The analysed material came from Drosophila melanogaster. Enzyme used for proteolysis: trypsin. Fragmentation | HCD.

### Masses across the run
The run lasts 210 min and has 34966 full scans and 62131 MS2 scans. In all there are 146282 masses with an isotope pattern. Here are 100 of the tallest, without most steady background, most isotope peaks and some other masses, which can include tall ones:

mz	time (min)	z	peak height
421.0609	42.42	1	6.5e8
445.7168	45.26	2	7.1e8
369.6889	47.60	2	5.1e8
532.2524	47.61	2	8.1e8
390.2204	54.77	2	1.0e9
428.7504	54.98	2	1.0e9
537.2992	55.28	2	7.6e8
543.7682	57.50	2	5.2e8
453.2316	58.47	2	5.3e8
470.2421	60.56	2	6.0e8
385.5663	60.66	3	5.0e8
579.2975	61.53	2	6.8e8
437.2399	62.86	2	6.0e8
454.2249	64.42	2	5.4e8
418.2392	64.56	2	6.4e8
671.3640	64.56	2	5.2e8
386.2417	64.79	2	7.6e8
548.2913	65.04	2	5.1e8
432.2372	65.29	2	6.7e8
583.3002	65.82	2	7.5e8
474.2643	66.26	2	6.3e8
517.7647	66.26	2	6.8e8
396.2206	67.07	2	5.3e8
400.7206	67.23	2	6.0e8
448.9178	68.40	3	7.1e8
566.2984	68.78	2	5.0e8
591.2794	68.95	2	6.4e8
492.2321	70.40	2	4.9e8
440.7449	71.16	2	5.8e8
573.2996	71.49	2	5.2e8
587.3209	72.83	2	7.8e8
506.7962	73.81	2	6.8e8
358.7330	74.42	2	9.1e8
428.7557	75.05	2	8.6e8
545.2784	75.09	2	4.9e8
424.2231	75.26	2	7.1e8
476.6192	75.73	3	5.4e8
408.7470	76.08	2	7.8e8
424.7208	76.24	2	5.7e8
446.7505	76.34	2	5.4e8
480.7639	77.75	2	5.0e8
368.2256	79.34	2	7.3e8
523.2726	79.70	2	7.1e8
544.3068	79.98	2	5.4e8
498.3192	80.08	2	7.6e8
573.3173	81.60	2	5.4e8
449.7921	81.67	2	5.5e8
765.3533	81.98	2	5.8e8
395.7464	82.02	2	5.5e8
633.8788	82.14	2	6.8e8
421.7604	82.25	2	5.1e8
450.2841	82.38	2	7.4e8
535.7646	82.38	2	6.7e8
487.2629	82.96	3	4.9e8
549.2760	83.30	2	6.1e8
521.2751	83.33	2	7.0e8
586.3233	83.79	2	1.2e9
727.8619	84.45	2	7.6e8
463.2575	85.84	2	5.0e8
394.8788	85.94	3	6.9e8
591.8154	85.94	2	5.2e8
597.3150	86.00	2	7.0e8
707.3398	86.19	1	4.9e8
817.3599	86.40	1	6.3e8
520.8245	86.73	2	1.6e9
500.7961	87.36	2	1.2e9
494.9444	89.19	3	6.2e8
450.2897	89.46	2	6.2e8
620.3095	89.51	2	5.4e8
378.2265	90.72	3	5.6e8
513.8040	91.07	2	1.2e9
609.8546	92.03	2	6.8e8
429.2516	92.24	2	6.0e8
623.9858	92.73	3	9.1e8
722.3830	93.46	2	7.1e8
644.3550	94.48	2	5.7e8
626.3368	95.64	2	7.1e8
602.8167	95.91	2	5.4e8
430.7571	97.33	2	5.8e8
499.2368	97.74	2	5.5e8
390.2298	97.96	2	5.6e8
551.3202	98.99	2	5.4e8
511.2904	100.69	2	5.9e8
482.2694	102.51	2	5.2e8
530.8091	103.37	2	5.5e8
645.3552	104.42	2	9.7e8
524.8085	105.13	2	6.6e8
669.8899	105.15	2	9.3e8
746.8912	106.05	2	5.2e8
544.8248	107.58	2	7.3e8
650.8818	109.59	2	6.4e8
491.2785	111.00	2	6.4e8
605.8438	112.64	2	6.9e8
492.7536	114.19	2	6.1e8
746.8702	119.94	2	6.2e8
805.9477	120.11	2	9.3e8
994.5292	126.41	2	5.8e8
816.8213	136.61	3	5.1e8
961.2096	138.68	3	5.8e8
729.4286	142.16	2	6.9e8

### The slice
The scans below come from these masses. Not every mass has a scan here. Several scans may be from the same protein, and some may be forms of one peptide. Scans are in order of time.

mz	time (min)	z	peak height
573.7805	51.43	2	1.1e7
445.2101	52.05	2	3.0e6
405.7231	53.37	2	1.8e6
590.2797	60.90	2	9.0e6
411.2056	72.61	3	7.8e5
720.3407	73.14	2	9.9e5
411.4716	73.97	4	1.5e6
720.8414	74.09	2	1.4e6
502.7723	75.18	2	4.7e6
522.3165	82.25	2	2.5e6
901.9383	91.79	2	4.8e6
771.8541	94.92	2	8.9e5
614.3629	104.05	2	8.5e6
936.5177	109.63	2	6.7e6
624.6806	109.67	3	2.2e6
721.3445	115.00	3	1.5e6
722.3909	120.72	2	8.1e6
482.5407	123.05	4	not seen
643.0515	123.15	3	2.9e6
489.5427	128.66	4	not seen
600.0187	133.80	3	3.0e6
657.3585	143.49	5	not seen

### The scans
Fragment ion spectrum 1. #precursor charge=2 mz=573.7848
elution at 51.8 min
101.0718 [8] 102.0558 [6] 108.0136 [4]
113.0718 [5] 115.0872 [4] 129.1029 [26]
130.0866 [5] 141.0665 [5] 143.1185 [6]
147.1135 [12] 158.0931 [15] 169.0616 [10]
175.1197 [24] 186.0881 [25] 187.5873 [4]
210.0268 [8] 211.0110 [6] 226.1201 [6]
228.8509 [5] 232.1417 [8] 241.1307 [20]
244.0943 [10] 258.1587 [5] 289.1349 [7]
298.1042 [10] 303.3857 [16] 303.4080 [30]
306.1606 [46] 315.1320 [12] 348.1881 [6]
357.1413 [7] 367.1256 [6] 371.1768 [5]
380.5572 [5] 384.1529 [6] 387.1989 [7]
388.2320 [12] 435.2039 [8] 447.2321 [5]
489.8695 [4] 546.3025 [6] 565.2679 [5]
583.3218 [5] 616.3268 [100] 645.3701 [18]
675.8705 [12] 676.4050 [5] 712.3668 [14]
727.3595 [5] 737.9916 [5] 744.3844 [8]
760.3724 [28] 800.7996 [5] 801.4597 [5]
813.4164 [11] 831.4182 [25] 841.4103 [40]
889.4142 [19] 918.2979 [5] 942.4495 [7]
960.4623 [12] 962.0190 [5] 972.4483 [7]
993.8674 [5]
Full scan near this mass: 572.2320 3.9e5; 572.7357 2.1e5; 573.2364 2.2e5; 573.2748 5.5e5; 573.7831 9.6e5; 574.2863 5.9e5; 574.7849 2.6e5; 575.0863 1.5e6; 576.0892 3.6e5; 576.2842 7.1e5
Matched peaks:
y1 +R	175.12
y2 +M	306.16
y3 +E	435.20
y6 +PVE	760.37
y7 +E	889.41
b2 +TR	258.16
b3 +E	387.20
b5 +PV	583.32
b6 +E	712.37
b7 +E	841.41
b8 +M	972.45
y1-17	158.09
y2-17	289.13
b2-17	241.13
a7	813.42
precursor-17^2	565.27
imm. E	102.06
Putative peptide: TREPVEEMR [99%]
Protein: RH72958p (Dmel\CG2076, Q9VZ34)

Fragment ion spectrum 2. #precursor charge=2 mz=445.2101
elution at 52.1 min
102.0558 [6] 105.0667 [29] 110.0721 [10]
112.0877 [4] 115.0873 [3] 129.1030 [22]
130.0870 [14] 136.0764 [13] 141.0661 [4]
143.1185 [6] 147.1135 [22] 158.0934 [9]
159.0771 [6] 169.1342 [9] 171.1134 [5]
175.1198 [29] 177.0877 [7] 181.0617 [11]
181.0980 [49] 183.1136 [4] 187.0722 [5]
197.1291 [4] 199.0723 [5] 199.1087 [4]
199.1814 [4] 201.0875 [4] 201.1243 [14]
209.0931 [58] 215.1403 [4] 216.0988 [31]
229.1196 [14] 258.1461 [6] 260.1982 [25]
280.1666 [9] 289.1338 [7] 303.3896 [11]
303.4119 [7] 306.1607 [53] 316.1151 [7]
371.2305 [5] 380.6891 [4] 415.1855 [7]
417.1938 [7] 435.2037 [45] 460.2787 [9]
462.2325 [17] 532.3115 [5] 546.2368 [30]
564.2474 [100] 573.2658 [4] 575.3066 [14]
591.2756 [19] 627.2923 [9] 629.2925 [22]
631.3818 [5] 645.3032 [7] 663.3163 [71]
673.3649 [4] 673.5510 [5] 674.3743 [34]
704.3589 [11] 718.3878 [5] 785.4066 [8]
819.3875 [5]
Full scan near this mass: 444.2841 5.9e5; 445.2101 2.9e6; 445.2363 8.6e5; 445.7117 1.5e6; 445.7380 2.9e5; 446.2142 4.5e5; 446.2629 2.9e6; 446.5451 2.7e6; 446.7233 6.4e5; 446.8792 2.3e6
Compared with scan 1, this peptide measures about 257.15 Da lighter. The peaks in common include scan 1's y1, y2 and y3.
Matched peaks:
y1 +R	175.12
y2 +M	306.16
y3 +E	435.20
y4 +E	564.25
y5 +V	663.32
y6^2 +P	380.69
y1-17	158.09
y2-17	289.13
y3-18	417.19
y4-18	546.24
y5-18	645.30
b2-18	209.09
a1	102.06
a2	199.11
internal PV-28	169.13
internal PV	197.13
internal VE-28	201.12
internal VE	229.12
imm. R-17	112.09
Putative peptide: EPVEEMR [99%]
Protein: RH72958p (Dmel\CG2076, Q9VZ34)
Probably mixed in: ADLEETGR, charge 2, m/z 445.72; its peaks: b2 187.07, y4 462.23, y5 591.28, y6 704.36, y7 819.39

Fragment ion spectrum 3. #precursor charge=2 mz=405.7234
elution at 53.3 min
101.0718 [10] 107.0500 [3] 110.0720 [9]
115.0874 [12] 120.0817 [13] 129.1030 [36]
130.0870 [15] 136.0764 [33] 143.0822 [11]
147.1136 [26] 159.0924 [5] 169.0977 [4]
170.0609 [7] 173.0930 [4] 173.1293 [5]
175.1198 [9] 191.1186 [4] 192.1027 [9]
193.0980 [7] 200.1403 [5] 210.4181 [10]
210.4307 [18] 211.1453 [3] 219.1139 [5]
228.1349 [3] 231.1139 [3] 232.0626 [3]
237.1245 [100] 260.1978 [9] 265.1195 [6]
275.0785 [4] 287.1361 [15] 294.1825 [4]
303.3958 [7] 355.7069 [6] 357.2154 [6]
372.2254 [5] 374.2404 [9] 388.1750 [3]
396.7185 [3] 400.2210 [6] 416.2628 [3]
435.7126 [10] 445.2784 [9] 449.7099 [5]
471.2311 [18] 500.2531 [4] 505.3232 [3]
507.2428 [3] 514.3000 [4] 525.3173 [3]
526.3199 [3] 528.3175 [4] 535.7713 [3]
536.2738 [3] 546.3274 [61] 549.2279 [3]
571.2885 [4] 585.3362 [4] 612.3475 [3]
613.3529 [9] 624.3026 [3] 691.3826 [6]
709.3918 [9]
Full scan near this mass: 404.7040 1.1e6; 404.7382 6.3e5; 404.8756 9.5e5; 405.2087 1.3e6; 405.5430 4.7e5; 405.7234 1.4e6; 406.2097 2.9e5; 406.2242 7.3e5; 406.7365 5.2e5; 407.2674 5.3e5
Matched peaks:
y1 +K	147.11
y2 +L	260.20
y3 +N	374.24
y4 +A	445.28
y5 +T	546.33
y6 +Y	709.39
b2 +TY	265.12
y1-18	129.10
y1-17	130.09
y3-17	357.22
y5-18	528.32
y6-18	691.38
a2	237.12
precursor-18^2	396.72
internal TA	173.09
internal NL-28	200.14
internal NL	228.13
internal TAN	287.14
internal TANL	400.22
imm. Y	136.08
Putative peptide: TYTANLK [99%]
Protein: Putative hydroxypyruvate isomerase (Gip, P36951)

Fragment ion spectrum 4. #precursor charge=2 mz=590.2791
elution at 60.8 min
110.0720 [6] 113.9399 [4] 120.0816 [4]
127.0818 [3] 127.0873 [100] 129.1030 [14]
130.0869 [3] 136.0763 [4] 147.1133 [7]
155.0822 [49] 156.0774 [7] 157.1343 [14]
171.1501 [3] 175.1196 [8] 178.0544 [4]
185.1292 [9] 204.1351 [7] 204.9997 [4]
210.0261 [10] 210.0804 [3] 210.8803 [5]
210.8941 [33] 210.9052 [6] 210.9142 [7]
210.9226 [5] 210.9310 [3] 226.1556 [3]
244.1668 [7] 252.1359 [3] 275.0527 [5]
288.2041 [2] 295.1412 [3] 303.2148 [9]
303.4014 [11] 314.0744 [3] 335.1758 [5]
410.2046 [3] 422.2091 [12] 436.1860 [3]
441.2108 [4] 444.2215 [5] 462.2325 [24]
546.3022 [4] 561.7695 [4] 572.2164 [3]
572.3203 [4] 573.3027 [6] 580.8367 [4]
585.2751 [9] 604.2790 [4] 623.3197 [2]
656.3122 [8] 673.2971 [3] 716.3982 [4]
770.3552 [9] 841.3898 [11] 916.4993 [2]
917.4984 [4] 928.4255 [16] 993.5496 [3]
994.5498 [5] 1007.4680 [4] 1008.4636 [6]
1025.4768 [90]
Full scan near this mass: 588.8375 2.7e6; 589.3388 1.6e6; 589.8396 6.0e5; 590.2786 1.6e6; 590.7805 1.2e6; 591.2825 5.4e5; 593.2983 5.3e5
Matched peaks:
y1 +K	147.11
y2 +G	204.14
y3 +M	335.18
y4 +S	422.21
y5 +Y	585.28
y6 +A	656.31
y7 +N	770.36
y8 +A	841.39
y9 +S	928.43
y10 +P	1025.48
y11^2 +P	561.77
b2 +GP	155.08
b3 +P	252.14
b5 +SA	410.20
y1-18	129.10
y1-17	130.09
y10-18	1007.47
a2	127.09
internal NAYS	436.19
internal PSANA	441.21
internal PSANAY	604.28
imm. Y	136.08
Putative peptide: GPPSANAYSMGK [99%]
Protein: RH72958p (Dmel\CG2076, Q9VZ34)

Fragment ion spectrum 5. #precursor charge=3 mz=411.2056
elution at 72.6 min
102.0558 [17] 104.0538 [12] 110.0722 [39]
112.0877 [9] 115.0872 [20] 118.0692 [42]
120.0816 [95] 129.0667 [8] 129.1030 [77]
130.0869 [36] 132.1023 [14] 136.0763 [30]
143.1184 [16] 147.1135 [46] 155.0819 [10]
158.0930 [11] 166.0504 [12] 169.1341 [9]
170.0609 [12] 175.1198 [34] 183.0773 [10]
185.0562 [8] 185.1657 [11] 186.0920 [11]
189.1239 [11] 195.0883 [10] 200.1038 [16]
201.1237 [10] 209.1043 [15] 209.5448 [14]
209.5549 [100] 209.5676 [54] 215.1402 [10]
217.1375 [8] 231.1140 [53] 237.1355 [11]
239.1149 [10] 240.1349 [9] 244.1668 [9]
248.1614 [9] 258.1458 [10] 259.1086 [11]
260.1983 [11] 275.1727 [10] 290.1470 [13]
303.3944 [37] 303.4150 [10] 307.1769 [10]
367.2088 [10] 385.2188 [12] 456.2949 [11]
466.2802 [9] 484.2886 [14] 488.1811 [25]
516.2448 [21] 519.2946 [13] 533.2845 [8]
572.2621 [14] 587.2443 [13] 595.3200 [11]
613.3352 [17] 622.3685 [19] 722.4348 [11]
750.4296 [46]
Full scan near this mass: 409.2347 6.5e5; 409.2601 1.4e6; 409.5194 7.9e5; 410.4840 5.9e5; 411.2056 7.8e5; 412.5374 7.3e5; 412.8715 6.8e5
Matched peaks:
y1 +K	147.11
y2 +T	248.16
y3 +H	385.22
y4 +V	484.29
y5 +E	613.34
y1-18	129.10
y1-17	130.09
y3-18	367.21
y4-18	466.28
y5-18	595.32
b2-17	259.11
b4-18	488.18
imm. E	102.06
imm. H	110.07
imm. F	120.08
Putative peptide: QFDDLEVHTK [98%]
Protein: Spectrin beta chain (beta-Spec, Q00963)

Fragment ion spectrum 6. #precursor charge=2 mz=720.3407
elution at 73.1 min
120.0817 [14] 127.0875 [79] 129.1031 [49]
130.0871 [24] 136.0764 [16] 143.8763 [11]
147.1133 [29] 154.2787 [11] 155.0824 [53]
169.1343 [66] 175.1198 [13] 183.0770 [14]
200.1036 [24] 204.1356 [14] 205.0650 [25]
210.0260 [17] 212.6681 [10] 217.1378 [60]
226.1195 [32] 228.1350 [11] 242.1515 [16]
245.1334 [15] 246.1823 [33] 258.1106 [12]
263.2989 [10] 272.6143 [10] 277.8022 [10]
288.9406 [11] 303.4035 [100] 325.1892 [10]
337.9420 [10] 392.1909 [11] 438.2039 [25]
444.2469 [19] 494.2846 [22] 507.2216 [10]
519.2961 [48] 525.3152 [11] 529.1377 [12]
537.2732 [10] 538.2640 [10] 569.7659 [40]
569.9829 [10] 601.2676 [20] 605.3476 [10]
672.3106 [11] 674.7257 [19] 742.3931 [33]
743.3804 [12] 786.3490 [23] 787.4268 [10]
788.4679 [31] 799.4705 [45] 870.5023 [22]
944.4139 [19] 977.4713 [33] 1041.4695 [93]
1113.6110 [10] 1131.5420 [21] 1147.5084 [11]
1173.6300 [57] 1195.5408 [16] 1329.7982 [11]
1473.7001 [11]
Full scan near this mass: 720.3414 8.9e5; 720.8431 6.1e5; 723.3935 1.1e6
Matched peaks:
y1 +K	147.11
y2 +G	204.14
y4 +SM(+15.99)	438.20
y5 +Y	601.27
y6 +A	672.31
y7 +N	786.35
y9 +SA	944.41
y10 +P	1041.47
y11^2 +P	569.77
y12 +G	1195.54
b2 +LM	245.13
y1-18	129.10
y1-17	130.09
y5-64	537.27
y10-64	977.47
y12-64	1131.54
a2	217.14
internal PPSANA	538.26
imm. Y	136.08
Putative peptide: LMGPPSANAYSM(+15.99)GK [99%]
Protein: RH72958p (Dmel\CG2076, Q9VZ34)

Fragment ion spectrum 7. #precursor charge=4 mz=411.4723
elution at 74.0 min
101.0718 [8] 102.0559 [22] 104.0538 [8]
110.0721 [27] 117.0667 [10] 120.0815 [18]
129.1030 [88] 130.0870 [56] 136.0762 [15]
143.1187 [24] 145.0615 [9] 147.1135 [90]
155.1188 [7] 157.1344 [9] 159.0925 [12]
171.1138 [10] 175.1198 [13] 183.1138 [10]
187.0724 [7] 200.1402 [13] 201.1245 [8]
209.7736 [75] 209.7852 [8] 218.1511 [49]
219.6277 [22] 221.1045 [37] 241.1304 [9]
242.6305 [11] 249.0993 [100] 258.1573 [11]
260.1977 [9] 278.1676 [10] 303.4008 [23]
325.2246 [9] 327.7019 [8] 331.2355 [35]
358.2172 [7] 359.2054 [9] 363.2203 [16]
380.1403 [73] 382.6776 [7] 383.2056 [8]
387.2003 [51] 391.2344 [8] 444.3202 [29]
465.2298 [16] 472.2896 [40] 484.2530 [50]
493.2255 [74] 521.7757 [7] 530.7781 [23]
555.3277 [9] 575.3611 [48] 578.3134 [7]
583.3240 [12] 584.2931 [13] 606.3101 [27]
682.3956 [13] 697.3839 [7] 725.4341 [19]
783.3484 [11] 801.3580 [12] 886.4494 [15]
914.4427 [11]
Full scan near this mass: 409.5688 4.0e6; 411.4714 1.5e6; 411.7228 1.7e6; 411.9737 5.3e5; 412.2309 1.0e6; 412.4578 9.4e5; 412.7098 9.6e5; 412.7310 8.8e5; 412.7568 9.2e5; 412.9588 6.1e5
Compared with scan 1, this peptide measures about 496.31 Da heavier. The peaks in common include scan 1's b2, b3 and b5.
Matched peaks:
y1 +K	147.11
y2 +L	260.20
y9^2	530.78
b2 +TR	258.16
b3 +E	387.20
b4 +P	484.25
b4^2	242.63
b5 +V	583.32
y1-18	129.10
y1-17	130.09
y6-17^2	327.70
y9-18^2	521.78
b2-17	241.13
a3	359.21
a5	555.33
internal REP	383.21
imm. E	102.06
imm. M	104.05
Putative peptide: TREPVEEMRAPSLK [90%]
Protein: RH72958p (Dmel\CG2076, Q9VZ34)

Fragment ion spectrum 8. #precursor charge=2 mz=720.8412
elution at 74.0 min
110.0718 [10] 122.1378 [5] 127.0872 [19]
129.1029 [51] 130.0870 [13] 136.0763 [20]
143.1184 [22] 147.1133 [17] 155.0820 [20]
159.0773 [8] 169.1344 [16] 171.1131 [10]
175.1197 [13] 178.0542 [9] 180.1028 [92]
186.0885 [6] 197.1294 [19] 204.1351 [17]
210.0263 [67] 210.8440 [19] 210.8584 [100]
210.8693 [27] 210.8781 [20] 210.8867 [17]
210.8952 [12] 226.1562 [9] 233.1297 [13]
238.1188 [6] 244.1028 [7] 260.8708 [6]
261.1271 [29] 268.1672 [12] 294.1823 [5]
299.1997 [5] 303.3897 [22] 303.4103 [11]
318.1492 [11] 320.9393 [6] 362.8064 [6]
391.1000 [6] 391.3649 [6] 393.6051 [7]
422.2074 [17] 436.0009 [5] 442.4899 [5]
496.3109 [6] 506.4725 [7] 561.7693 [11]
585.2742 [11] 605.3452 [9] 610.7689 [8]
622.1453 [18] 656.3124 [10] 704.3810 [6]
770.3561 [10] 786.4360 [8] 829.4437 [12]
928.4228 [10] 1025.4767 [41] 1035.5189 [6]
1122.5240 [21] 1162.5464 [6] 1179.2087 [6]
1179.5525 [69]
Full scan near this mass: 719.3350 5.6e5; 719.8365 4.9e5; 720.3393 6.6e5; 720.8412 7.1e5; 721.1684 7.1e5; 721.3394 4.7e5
Matched peaks:
y1 +K	147.11
y2 +G	204.14
y4 +SM	422.21
y5 +Y	585.27
y6 +A	656.31
y7 +N	770.36
y9 +SA	928.42
y10 +P	1025.48
y11 +P	1122.52
y11^2	561.77
y12 +G	1179.55
b2 +LM(+15.99)	261.13
b3 +G	318.15
y1-18	129.10
y1-17	130.09
b2-64	197.13
a2	233.13
imm. Y	136.08
Putative peptide: LM(+15.99)GPPSANAYSMGK via the M+1 peak [99%]
Protein: RH72958p (Dmel\CG2076, Q9VZ34)

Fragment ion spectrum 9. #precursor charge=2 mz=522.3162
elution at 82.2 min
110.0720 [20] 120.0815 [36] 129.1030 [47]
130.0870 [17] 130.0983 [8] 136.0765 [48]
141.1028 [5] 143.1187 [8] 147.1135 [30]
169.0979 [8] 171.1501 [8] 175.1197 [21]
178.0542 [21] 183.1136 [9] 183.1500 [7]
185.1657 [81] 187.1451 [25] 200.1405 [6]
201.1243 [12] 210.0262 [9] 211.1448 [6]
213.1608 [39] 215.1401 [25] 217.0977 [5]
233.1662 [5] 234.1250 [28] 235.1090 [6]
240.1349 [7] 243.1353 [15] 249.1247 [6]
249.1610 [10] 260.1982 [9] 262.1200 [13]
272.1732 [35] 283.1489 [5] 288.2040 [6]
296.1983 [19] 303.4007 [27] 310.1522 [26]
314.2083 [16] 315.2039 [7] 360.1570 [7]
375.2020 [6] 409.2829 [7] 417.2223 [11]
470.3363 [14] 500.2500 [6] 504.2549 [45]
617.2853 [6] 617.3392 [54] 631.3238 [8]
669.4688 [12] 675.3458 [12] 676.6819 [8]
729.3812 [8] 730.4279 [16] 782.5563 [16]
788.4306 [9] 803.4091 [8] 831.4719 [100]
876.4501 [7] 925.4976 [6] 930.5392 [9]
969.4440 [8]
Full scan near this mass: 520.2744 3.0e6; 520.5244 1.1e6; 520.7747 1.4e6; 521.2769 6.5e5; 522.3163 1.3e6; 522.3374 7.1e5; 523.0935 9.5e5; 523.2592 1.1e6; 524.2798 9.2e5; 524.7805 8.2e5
Matched peaks:
y1 +R	175.12
y4 +GGQ	417.22
y5 +S	504.25
y6 +L	617.34
y7 +I	730.43
y8 +T	831.47
y9 +V	930.54
b2 +IV	213.16
b3 +T	314.21
b3-18	296.20
b4-18	409.28
a2	185.17
Putative peptide: IVTILSGGQR [99%]
Protein: RH72958p (Dmel\CG2076, Q9VZ34)

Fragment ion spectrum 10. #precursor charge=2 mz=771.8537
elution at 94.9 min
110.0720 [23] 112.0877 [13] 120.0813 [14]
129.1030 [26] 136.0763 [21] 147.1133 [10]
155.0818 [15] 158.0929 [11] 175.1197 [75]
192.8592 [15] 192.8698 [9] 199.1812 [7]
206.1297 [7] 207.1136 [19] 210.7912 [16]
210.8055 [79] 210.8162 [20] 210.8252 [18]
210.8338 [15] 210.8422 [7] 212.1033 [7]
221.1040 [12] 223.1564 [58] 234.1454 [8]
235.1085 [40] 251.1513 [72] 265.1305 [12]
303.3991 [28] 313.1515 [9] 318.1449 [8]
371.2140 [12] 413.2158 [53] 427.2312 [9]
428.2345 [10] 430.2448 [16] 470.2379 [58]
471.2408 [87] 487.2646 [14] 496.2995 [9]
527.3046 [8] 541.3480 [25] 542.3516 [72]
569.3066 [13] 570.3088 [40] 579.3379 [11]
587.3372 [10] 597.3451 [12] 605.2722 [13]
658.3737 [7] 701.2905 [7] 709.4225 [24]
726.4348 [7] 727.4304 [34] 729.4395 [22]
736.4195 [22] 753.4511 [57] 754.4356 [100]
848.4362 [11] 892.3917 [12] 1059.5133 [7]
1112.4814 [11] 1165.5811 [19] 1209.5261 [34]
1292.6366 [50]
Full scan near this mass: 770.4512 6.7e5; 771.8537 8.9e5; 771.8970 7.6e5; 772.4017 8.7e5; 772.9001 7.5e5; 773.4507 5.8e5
Matched peaks:
y1 +K	147.11
y2 +S	234.15
y7	892.39
y9 +GY	1112.48
y10 +P	1209.53
y10^2	605.27
b2 +YA	235.11
y1-18	129.10
b4-18	413.22
b5-18	470.24
a2	207.11
imm. Y	136.08
Putative peptide: YAVPGYYMNSYSK [99%]
Protein: Putative hydroxypyruvate isomerase (Gip, P36951)

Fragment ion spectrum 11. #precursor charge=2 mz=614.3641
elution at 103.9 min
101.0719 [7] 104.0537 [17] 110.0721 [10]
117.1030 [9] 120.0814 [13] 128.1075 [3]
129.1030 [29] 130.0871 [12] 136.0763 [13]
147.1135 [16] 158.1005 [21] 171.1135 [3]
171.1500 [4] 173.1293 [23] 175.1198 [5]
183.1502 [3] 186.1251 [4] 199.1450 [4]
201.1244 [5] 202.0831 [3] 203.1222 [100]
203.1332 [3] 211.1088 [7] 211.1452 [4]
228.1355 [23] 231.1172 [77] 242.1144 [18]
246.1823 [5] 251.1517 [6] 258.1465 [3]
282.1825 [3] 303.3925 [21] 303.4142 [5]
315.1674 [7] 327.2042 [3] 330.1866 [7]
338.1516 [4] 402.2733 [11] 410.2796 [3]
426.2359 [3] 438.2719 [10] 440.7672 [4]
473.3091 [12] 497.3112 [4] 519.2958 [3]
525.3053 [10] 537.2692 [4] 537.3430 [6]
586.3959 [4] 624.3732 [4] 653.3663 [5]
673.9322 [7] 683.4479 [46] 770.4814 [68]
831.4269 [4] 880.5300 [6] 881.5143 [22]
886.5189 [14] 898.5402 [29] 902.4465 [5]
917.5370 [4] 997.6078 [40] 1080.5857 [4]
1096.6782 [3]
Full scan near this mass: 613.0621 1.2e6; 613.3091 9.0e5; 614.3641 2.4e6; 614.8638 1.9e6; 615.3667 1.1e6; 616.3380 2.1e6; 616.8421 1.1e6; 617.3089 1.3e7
Matched peaks: no assignments
Putative peptide: no peptide assigned

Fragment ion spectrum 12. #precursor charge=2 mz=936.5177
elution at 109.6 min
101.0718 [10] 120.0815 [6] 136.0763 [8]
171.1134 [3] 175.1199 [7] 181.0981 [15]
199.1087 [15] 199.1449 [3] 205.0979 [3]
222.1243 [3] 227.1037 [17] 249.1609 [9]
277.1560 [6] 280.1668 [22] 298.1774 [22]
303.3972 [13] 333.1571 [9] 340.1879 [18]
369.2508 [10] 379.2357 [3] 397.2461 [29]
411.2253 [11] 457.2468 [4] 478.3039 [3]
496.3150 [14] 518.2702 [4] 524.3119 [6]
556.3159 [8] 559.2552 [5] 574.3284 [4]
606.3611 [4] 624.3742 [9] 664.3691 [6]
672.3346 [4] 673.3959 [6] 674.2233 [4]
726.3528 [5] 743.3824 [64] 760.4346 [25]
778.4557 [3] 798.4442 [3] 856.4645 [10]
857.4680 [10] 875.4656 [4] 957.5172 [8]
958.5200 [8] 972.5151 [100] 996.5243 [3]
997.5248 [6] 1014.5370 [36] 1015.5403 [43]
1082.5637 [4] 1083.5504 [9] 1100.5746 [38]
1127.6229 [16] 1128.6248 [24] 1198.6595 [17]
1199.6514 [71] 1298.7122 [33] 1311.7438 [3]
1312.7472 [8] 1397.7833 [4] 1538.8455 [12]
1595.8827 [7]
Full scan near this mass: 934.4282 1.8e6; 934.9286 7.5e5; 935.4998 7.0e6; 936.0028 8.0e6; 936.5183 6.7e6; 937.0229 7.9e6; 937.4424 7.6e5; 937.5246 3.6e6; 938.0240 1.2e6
Matched peaks:
y1 +R	175.12
y7	760.43
y8 +D	875.47
y9 +P	972.52
y10 +Q	1100.57
y11 +V	1199.65
y12 +V	1298.71
y13 +V	1397.78
y15 +PT	1595.88
y15^2	798.44
b2 +LY	277.16
b5 +PTV	574.33
b6 +V	673.40
y10-18	1082.56
y10-17	1083.55
b4-18	457.25
b5-18	556.32
a2	249.16
internal PTV-18	280.17
internal PTV	298.18
internal PTVV	397.25
internal PTVVV	496.32
internal PTVVVQ	624.37
imm. Q	101.07
imm. Y	136.08
Putative peptide: LYPTVVVQPDGSTINIR [99%]
Protein: Large ribosomal subunit protein mL55 (mRpL55, Q9VE04)

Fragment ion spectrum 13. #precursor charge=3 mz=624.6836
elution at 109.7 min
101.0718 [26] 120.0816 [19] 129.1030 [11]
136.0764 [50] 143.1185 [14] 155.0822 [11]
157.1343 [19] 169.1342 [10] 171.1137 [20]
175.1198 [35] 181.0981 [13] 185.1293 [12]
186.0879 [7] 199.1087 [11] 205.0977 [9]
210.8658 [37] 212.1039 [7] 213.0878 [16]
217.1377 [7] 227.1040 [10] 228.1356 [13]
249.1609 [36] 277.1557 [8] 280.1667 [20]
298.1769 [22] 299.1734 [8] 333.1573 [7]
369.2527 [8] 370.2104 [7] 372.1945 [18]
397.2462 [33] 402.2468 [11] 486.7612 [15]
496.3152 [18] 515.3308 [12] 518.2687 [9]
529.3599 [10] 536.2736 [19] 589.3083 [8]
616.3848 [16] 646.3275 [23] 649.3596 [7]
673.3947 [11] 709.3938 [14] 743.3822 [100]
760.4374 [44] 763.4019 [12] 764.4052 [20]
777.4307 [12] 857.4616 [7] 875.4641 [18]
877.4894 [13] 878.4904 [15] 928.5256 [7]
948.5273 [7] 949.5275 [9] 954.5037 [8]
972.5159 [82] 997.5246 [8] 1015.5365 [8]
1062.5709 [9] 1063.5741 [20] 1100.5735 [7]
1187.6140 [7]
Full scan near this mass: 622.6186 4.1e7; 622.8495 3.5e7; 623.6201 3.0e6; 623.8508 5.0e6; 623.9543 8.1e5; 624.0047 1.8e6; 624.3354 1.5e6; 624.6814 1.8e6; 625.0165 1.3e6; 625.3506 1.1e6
The same neutral mass as scan 12, at another charge and at about the same time. Shared peaks include that scan's b2, b6, y1, y7, y8, y9 and y10.
Matched peaks:
y1 +R	175.12
y3 +NI	402.25
y4 +I	515.33
y5 +T	616.38
y7 +GS	760.44
y8 +D	875.46
y9 +P	972.52
y9^2	486.76
y10 +Q	1100.57
b2 +LY	277.16
b6	673.39
y9-18	954.50
a2	249.16
internal PTV-18	280.17
internal PTV	298.18
internal PTVV	397.25
internal PTVVV	496.32
imm. Q	101.07
imm. Y	136.08
Putative peptide: LYPTVVVQPDGSTINIR [99%]
Protein: Large ribosomal subunit protein mL55 (mRpL55, Q9VE04)

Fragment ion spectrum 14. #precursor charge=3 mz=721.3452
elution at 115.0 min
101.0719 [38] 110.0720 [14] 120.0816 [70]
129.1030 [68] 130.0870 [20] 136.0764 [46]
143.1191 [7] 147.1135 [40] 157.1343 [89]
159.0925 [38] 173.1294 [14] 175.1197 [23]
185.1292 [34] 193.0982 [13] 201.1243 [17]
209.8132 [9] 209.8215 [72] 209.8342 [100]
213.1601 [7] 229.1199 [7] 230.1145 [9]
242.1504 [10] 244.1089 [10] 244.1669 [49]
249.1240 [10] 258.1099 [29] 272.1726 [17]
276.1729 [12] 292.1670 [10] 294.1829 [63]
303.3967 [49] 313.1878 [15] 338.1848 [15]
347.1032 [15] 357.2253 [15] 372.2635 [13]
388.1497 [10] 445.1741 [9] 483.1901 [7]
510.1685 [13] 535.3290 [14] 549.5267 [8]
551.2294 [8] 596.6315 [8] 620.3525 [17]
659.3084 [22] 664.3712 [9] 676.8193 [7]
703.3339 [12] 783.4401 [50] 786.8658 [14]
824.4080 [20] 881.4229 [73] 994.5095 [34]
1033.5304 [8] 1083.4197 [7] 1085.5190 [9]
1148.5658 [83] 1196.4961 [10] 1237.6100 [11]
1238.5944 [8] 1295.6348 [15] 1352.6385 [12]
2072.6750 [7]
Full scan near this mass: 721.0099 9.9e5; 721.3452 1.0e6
Matched peaks:
y1 +K	147.11
y2 +P	244.17
y3 +K	372.26
y4 +Y	535.33
y5 +E	664.37
y6 +C(+57.02)	824.41
y7 +G	881.42
y8 +I	994.51
y10 +GW	1237.61
y11 +D	1352.64
y11^2	676.82
y13^2 +GY	786.87
b2 +AL	185.13
b3 +Q	313.19
y1-18	129.10
y1-17	130.09
a2	157.13
internal GC(+57.02)E	347.10
internal FGYD	483.19
internal GC(+57.02)EY	510.17
imm. Q	101.07
imm. F	120.08
imm. Y	136.08
imm. W	159.09
Putative peptide: ALQEFGYDGWIGC(+57.02)EYKPK via the M+1 peak [99%]
Protein: Putative hydroxypyruvate isomerase (Gip, P36951)

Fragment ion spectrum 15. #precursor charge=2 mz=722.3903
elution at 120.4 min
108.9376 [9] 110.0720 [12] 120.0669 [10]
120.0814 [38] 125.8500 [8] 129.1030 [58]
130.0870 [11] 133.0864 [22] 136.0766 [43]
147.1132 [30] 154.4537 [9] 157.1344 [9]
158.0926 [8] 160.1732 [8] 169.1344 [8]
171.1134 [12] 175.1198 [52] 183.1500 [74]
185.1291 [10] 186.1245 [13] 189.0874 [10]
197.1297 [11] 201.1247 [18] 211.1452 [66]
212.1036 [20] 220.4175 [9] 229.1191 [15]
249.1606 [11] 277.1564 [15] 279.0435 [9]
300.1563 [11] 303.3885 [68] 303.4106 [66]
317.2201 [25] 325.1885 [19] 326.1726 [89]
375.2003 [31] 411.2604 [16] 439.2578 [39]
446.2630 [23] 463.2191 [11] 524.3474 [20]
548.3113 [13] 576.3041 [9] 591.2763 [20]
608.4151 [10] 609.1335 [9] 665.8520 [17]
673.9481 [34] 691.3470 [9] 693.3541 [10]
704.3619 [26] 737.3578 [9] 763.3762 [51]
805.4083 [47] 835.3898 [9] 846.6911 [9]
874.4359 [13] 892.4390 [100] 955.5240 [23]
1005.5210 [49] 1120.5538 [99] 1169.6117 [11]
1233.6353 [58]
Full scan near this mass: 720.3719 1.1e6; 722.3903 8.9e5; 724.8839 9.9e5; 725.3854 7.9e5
Matched peaks:
y1 +R	175.12
y3 +AE	375.20
y5 +TD	591.28
y6 +L	704.36
y7 +T	805.41
y8 +S	892.44
y9 +L	1005.52
y10 +D	1120.55
y11 +L	1233.64
y12^2 +P	665.85
b2 +LP	211.15
b4 +LD	439.26
y1-17	158.09
y8-18	874.44
a2	183.15
a4	411.26
internal ST	189.09
internal LS	201.12
internal LD	229.12
internal PLD	326.17
Putative peptide: LPLDLSTLTDAER [99%]
Protein: Large ribosomal subunit protein mL55 (mRpL55, Q9VE04)

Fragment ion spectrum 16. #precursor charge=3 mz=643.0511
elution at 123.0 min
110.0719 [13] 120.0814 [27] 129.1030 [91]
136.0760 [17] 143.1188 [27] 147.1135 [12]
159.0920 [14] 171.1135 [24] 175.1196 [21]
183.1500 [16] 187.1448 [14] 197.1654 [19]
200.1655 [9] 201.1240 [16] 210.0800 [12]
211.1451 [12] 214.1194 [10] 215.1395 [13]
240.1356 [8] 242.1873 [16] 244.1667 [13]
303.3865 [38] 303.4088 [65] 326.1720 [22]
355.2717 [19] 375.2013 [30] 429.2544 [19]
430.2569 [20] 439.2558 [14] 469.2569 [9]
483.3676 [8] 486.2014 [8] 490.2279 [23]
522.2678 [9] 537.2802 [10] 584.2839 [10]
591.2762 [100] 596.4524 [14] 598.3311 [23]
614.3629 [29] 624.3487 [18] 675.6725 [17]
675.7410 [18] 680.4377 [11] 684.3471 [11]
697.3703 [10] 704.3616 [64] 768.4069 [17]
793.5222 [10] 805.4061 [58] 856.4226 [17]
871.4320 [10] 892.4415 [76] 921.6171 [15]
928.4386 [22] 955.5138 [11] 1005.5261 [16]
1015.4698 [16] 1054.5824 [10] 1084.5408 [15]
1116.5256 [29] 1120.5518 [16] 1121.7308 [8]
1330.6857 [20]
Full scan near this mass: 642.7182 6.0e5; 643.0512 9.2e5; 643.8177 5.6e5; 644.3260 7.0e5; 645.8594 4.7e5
Matched peaks:
y1 +R	175.12
y3 +AE	375.20
y4 +D	490.23
y5 +T	591.28
y6 +L	704.36
y7 +T	805.41
y8 +S	892.44
y9 +L	1005.53
y10 +D	1120.55
y12 +PL	1330.69
b2 +KI	242.19
b3 +I	355.27
b4 +K	483.37
b5 +L	596.45
b8 +PLD	921.62
b10 +LS	1121.73
internal PLD	326.17
internal LPLD	439.26
Putative peptide: KIIKLPLDLSTLTDAER via the M+1 peak [99%]
Protein: Large ribosomal subunit protein mL55 (mRpL55, Q9VE04)

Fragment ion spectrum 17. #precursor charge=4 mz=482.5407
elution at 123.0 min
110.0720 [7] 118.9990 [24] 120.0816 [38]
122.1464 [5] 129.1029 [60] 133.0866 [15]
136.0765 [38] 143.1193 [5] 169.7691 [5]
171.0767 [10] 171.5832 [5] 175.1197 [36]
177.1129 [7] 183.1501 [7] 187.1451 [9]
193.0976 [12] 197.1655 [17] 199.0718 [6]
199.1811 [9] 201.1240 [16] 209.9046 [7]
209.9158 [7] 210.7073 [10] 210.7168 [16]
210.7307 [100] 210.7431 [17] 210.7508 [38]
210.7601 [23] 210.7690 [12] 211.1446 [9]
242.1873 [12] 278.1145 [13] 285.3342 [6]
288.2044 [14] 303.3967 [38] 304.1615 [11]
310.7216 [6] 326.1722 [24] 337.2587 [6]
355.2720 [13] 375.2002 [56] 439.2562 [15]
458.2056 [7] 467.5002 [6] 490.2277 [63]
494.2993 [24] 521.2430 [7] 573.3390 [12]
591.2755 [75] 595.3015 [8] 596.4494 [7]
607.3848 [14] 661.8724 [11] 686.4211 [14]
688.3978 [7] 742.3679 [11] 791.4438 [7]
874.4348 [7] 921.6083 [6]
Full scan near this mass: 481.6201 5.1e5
Matched peaks:
y1 +R	175.12
y2 +E	304.16
y3 +A	375.20
y4 +D	490.23
y5 +T	591.28
b2 +KI	242.19
b3 +I	355.27
b5 +KL	596.45
b8 +PLD	921.61
y8-18	874.43
b3-18	337.26
internal PLD	326.17
internal LPLD	439.26
Putative peptide: KIIKLPLDLSTLTDAER via the M+1 peak [99%]
Protein: Large ribosomal subunit protein mL55 (mRpL55, Q9VE04)

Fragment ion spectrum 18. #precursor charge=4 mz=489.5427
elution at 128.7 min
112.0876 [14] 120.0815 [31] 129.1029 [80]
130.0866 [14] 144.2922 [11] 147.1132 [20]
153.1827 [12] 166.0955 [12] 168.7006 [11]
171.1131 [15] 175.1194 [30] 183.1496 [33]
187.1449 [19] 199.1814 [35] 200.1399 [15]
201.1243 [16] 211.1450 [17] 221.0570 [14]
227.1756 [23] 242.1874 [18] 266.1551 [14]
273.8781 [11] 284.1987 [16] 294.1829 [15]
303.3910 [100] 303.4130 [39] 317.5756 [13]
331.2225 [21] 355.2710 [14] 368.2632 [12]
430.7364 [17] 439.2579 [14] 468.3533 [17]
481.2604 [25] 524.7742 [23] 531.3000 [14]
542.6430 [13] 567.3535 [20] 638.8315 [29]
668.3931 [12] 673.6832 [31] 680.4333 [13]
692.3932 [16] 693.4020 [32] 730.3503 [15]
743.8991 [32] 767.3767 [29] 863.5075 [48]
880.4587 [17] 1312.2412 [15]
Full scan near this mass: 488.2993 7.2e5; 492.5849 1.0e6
Matched peaks:
y1 +R	175.12
y2 +R	331.22
y4 +AE	531.30
y4^2	266.16
y7^2 +LTD	430.74
y8^2 +T	481.26
y9^2 +S	524.77
y11^2 +DL	638.83
y13^2 +PL	743.90
b2 +II	227.18
b3 +K	355.27
b4 +L	468.35
y6-17	730.35
a2	199.18
internal LPLD	439.26
imm. R-17	112.09
Putative peptide: IIKLPLDLSTLTDAERR via the M+1 peak [99%]
Protein: Large ribosomal subunit protein mL55 (mRpL55, Q9VE04)

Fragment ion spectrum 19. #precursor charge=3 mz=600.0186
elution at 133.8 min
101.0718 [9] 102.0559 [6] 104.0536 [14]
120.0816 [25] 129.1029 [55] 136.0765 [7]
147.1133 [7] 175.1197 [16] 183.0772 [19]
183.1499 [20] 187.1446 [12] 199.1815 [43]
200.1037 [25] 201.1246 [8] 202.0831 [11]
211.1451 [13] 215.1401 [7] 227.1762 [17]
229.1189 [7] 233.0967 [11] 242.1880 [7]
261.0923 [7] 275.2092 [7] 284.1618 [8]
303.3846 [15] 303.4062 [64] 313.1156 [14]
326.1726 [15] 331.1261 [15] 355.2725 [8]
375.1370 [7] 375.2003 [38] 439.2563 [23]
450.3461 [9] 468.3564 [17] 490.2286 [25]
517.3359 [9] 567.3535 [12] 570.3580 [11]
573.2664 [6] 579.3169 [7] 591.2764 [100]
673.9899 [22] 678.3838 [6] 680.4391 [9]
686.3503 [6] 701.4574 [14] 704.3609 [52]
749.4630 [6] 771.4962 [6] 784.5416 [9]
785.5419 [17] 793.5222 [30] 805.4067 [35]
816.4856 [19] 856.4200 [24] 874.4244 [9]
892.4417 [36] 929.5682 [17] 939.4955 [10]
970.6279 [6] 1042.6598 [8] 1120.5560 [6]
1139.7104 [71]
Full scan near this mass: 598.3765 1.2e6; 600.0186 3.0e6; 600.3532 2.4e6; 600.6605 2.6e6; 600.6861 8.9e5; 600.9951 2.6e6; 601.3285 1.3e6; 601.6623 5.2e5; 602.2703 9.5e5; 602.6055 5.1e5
Relative to scan 15, this peptide measures about 354.27 Da heavier. Recurring here: scan 15's y1, y3, y5, y6, y7, y8 and y10. Moved by the same mass: scan 15's b4 to 793.52 (b7 here).
Matched peaks:
y1 +R	175.12
y3 +AE	375.20
y4 +D	490.23
y5 +T	591.28
y6 +L	704.36
y7 +T	805.41
y8 +S	892.44
y10 +DL	1120.56
b2 +II	227.18
b3 +K	355.27
b4 +L	468.36
b7 +PLD	793.52
y5-18	573.27
y6-18	686.35
y8-18	874.42
b4-18	450.35
a2	199.18
internal PLD	326.17
internal LPLD	439.26
imm. E	102.06
Putative peptide: IIKLPLDLSTLTDAER [99%]
Protein: Large ribosomal subunit protein mL55 (mRpL55, Q9VE04)

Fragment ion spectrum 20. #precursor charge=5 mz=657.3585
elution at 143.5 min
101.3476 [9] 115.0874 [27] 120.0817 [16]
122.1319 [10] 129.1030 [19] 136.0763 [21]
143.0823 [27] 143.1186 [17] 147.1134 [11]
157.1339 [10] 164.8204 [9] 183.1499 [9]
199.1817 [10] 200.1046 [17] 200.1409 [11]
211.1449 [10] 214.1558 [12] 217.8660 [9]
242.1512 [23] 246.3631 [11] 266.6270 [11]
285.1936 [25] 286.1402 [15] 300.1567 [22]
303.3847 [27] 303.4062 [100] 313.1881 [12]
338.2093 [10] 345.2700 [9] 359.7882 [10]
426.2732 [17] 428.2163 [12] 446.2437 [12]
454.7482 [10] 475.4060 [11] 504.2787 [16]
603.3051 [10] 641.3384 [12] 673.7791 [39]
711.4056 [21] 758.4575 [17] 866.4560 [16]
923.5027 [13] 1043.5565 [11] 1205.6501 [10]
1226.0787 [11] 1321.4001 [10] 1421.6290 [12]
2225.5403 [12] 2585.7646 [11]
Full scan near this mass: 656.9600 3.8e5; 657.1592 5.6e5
Matched peaks:
y1 +K	147.11
y5	504.28
y6 +H	641.34
y8^2 +HL	446.24
y15^2	866.46
y18^2 +QLL	1043.56
b2 +AA	143.08
b3 +G	200.10
b4 +I	313.19
b5 +L	426.27
b8 +ADV	711.41
y1-18	129.10
y21-18^2	1205.65
a2	115.09
a4	285.19
internal AGI	242.15
internal ADV	286.14
internal LAD	300.16
imm. Y	136.08
Putative peptide: AAGILADVAADNIQLLADLYHLQHLHGNVSK via the M+2 peak [85%]; else AAGILADVAADN(+0.98)IQLLADLYHLQHLHGNVSK via the M+1 peak [5%]
A deamidated peptide is hard to tell from a heavier isotope of the unmodified one.
Protein: Putative hydroxypyruvate isomerase (Gip, P36951)

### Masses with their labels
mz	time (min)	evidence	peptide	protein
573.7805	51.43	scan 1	TREPVEEMR	RH72958p (Q9VZ34)
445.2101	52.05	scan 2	EPVEEMR	RH72958p (Q9VZ34)
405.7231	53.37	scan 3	TYTANLK	Gip
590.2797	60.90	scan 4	GPPSANAYSMGK	RH72958p (Q9VZ34)
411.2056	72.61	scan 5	QFDDLEVHTK	beta-Spec
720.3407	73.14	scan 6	LMGPPSANAYSM(+15.99)GK	RH72958p (Q9VZ34)
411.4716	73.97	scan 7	TREPVEEMRAPSLK	RH72958p (Q9VZ34)
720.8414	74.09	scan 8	LM(+15.99)GPPSANAYSMGK via the M+1 peak	RH72958p (Q9VZ34)
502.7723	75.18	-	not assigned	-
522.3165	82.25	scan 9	IVTILSGGQR	RH72958p (Q9VZ34)
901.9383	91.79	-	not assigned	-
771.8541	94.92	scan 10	YAVPGYYMNSYSK	Gip
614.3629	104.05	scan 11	not assigned	-
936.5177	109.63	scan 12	LYPTVVVQPDGSTINIR	mRpL55
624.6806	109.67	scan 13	LYPTVVVQPDGSTINIR	mRpL55
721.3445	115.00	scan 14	ALQEFGYDGWIGC(+57.02)EYKPK via the M+1 peak	Gip
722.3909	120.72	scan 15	LPLDLSTLTDAER	mRpL55
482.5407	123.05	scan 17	KIIKLPLDLSTLTDAER via the M+1 peak	mRpL55
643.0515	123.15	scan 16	KIIKLPLDLSTLTDAER via the M+1 peak	mRpL55
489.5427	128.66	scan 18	IIKLPLDLSTLTDAERR via the M+1 peak	mRpL55
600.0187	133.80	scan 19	IIKLPLDLSTLTDAER	mRpL55
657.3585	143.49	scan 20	AAGILADVAADNIQLLADLYHLQHLHGNVSK via the M+2 peak	Gip

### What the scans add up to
- Scans 1, 2, 4, 6, 7, 8 and 9: 6 peptides of RH72958p (Dmel\CG2076, Q9VZ34). These scans cover residues 50-63, 66-79 and 330-339 of its 341 residues.
- Scans 3, 10, 14 and 20: 4 peptides of Putative hydroxypyruvate isomerase (Gip, P36951). These scans cover residues 123-129, 150-193 and 230-247 of its 264 residues.
- Scans 12, 13, 15, 16, 17, 18 and 19: 5 peptides of Large ribosomal subunit protein mL55 (mRpL55, Q9VE04). These scans cover residues 34-50 and 56-73 of its 107 residues.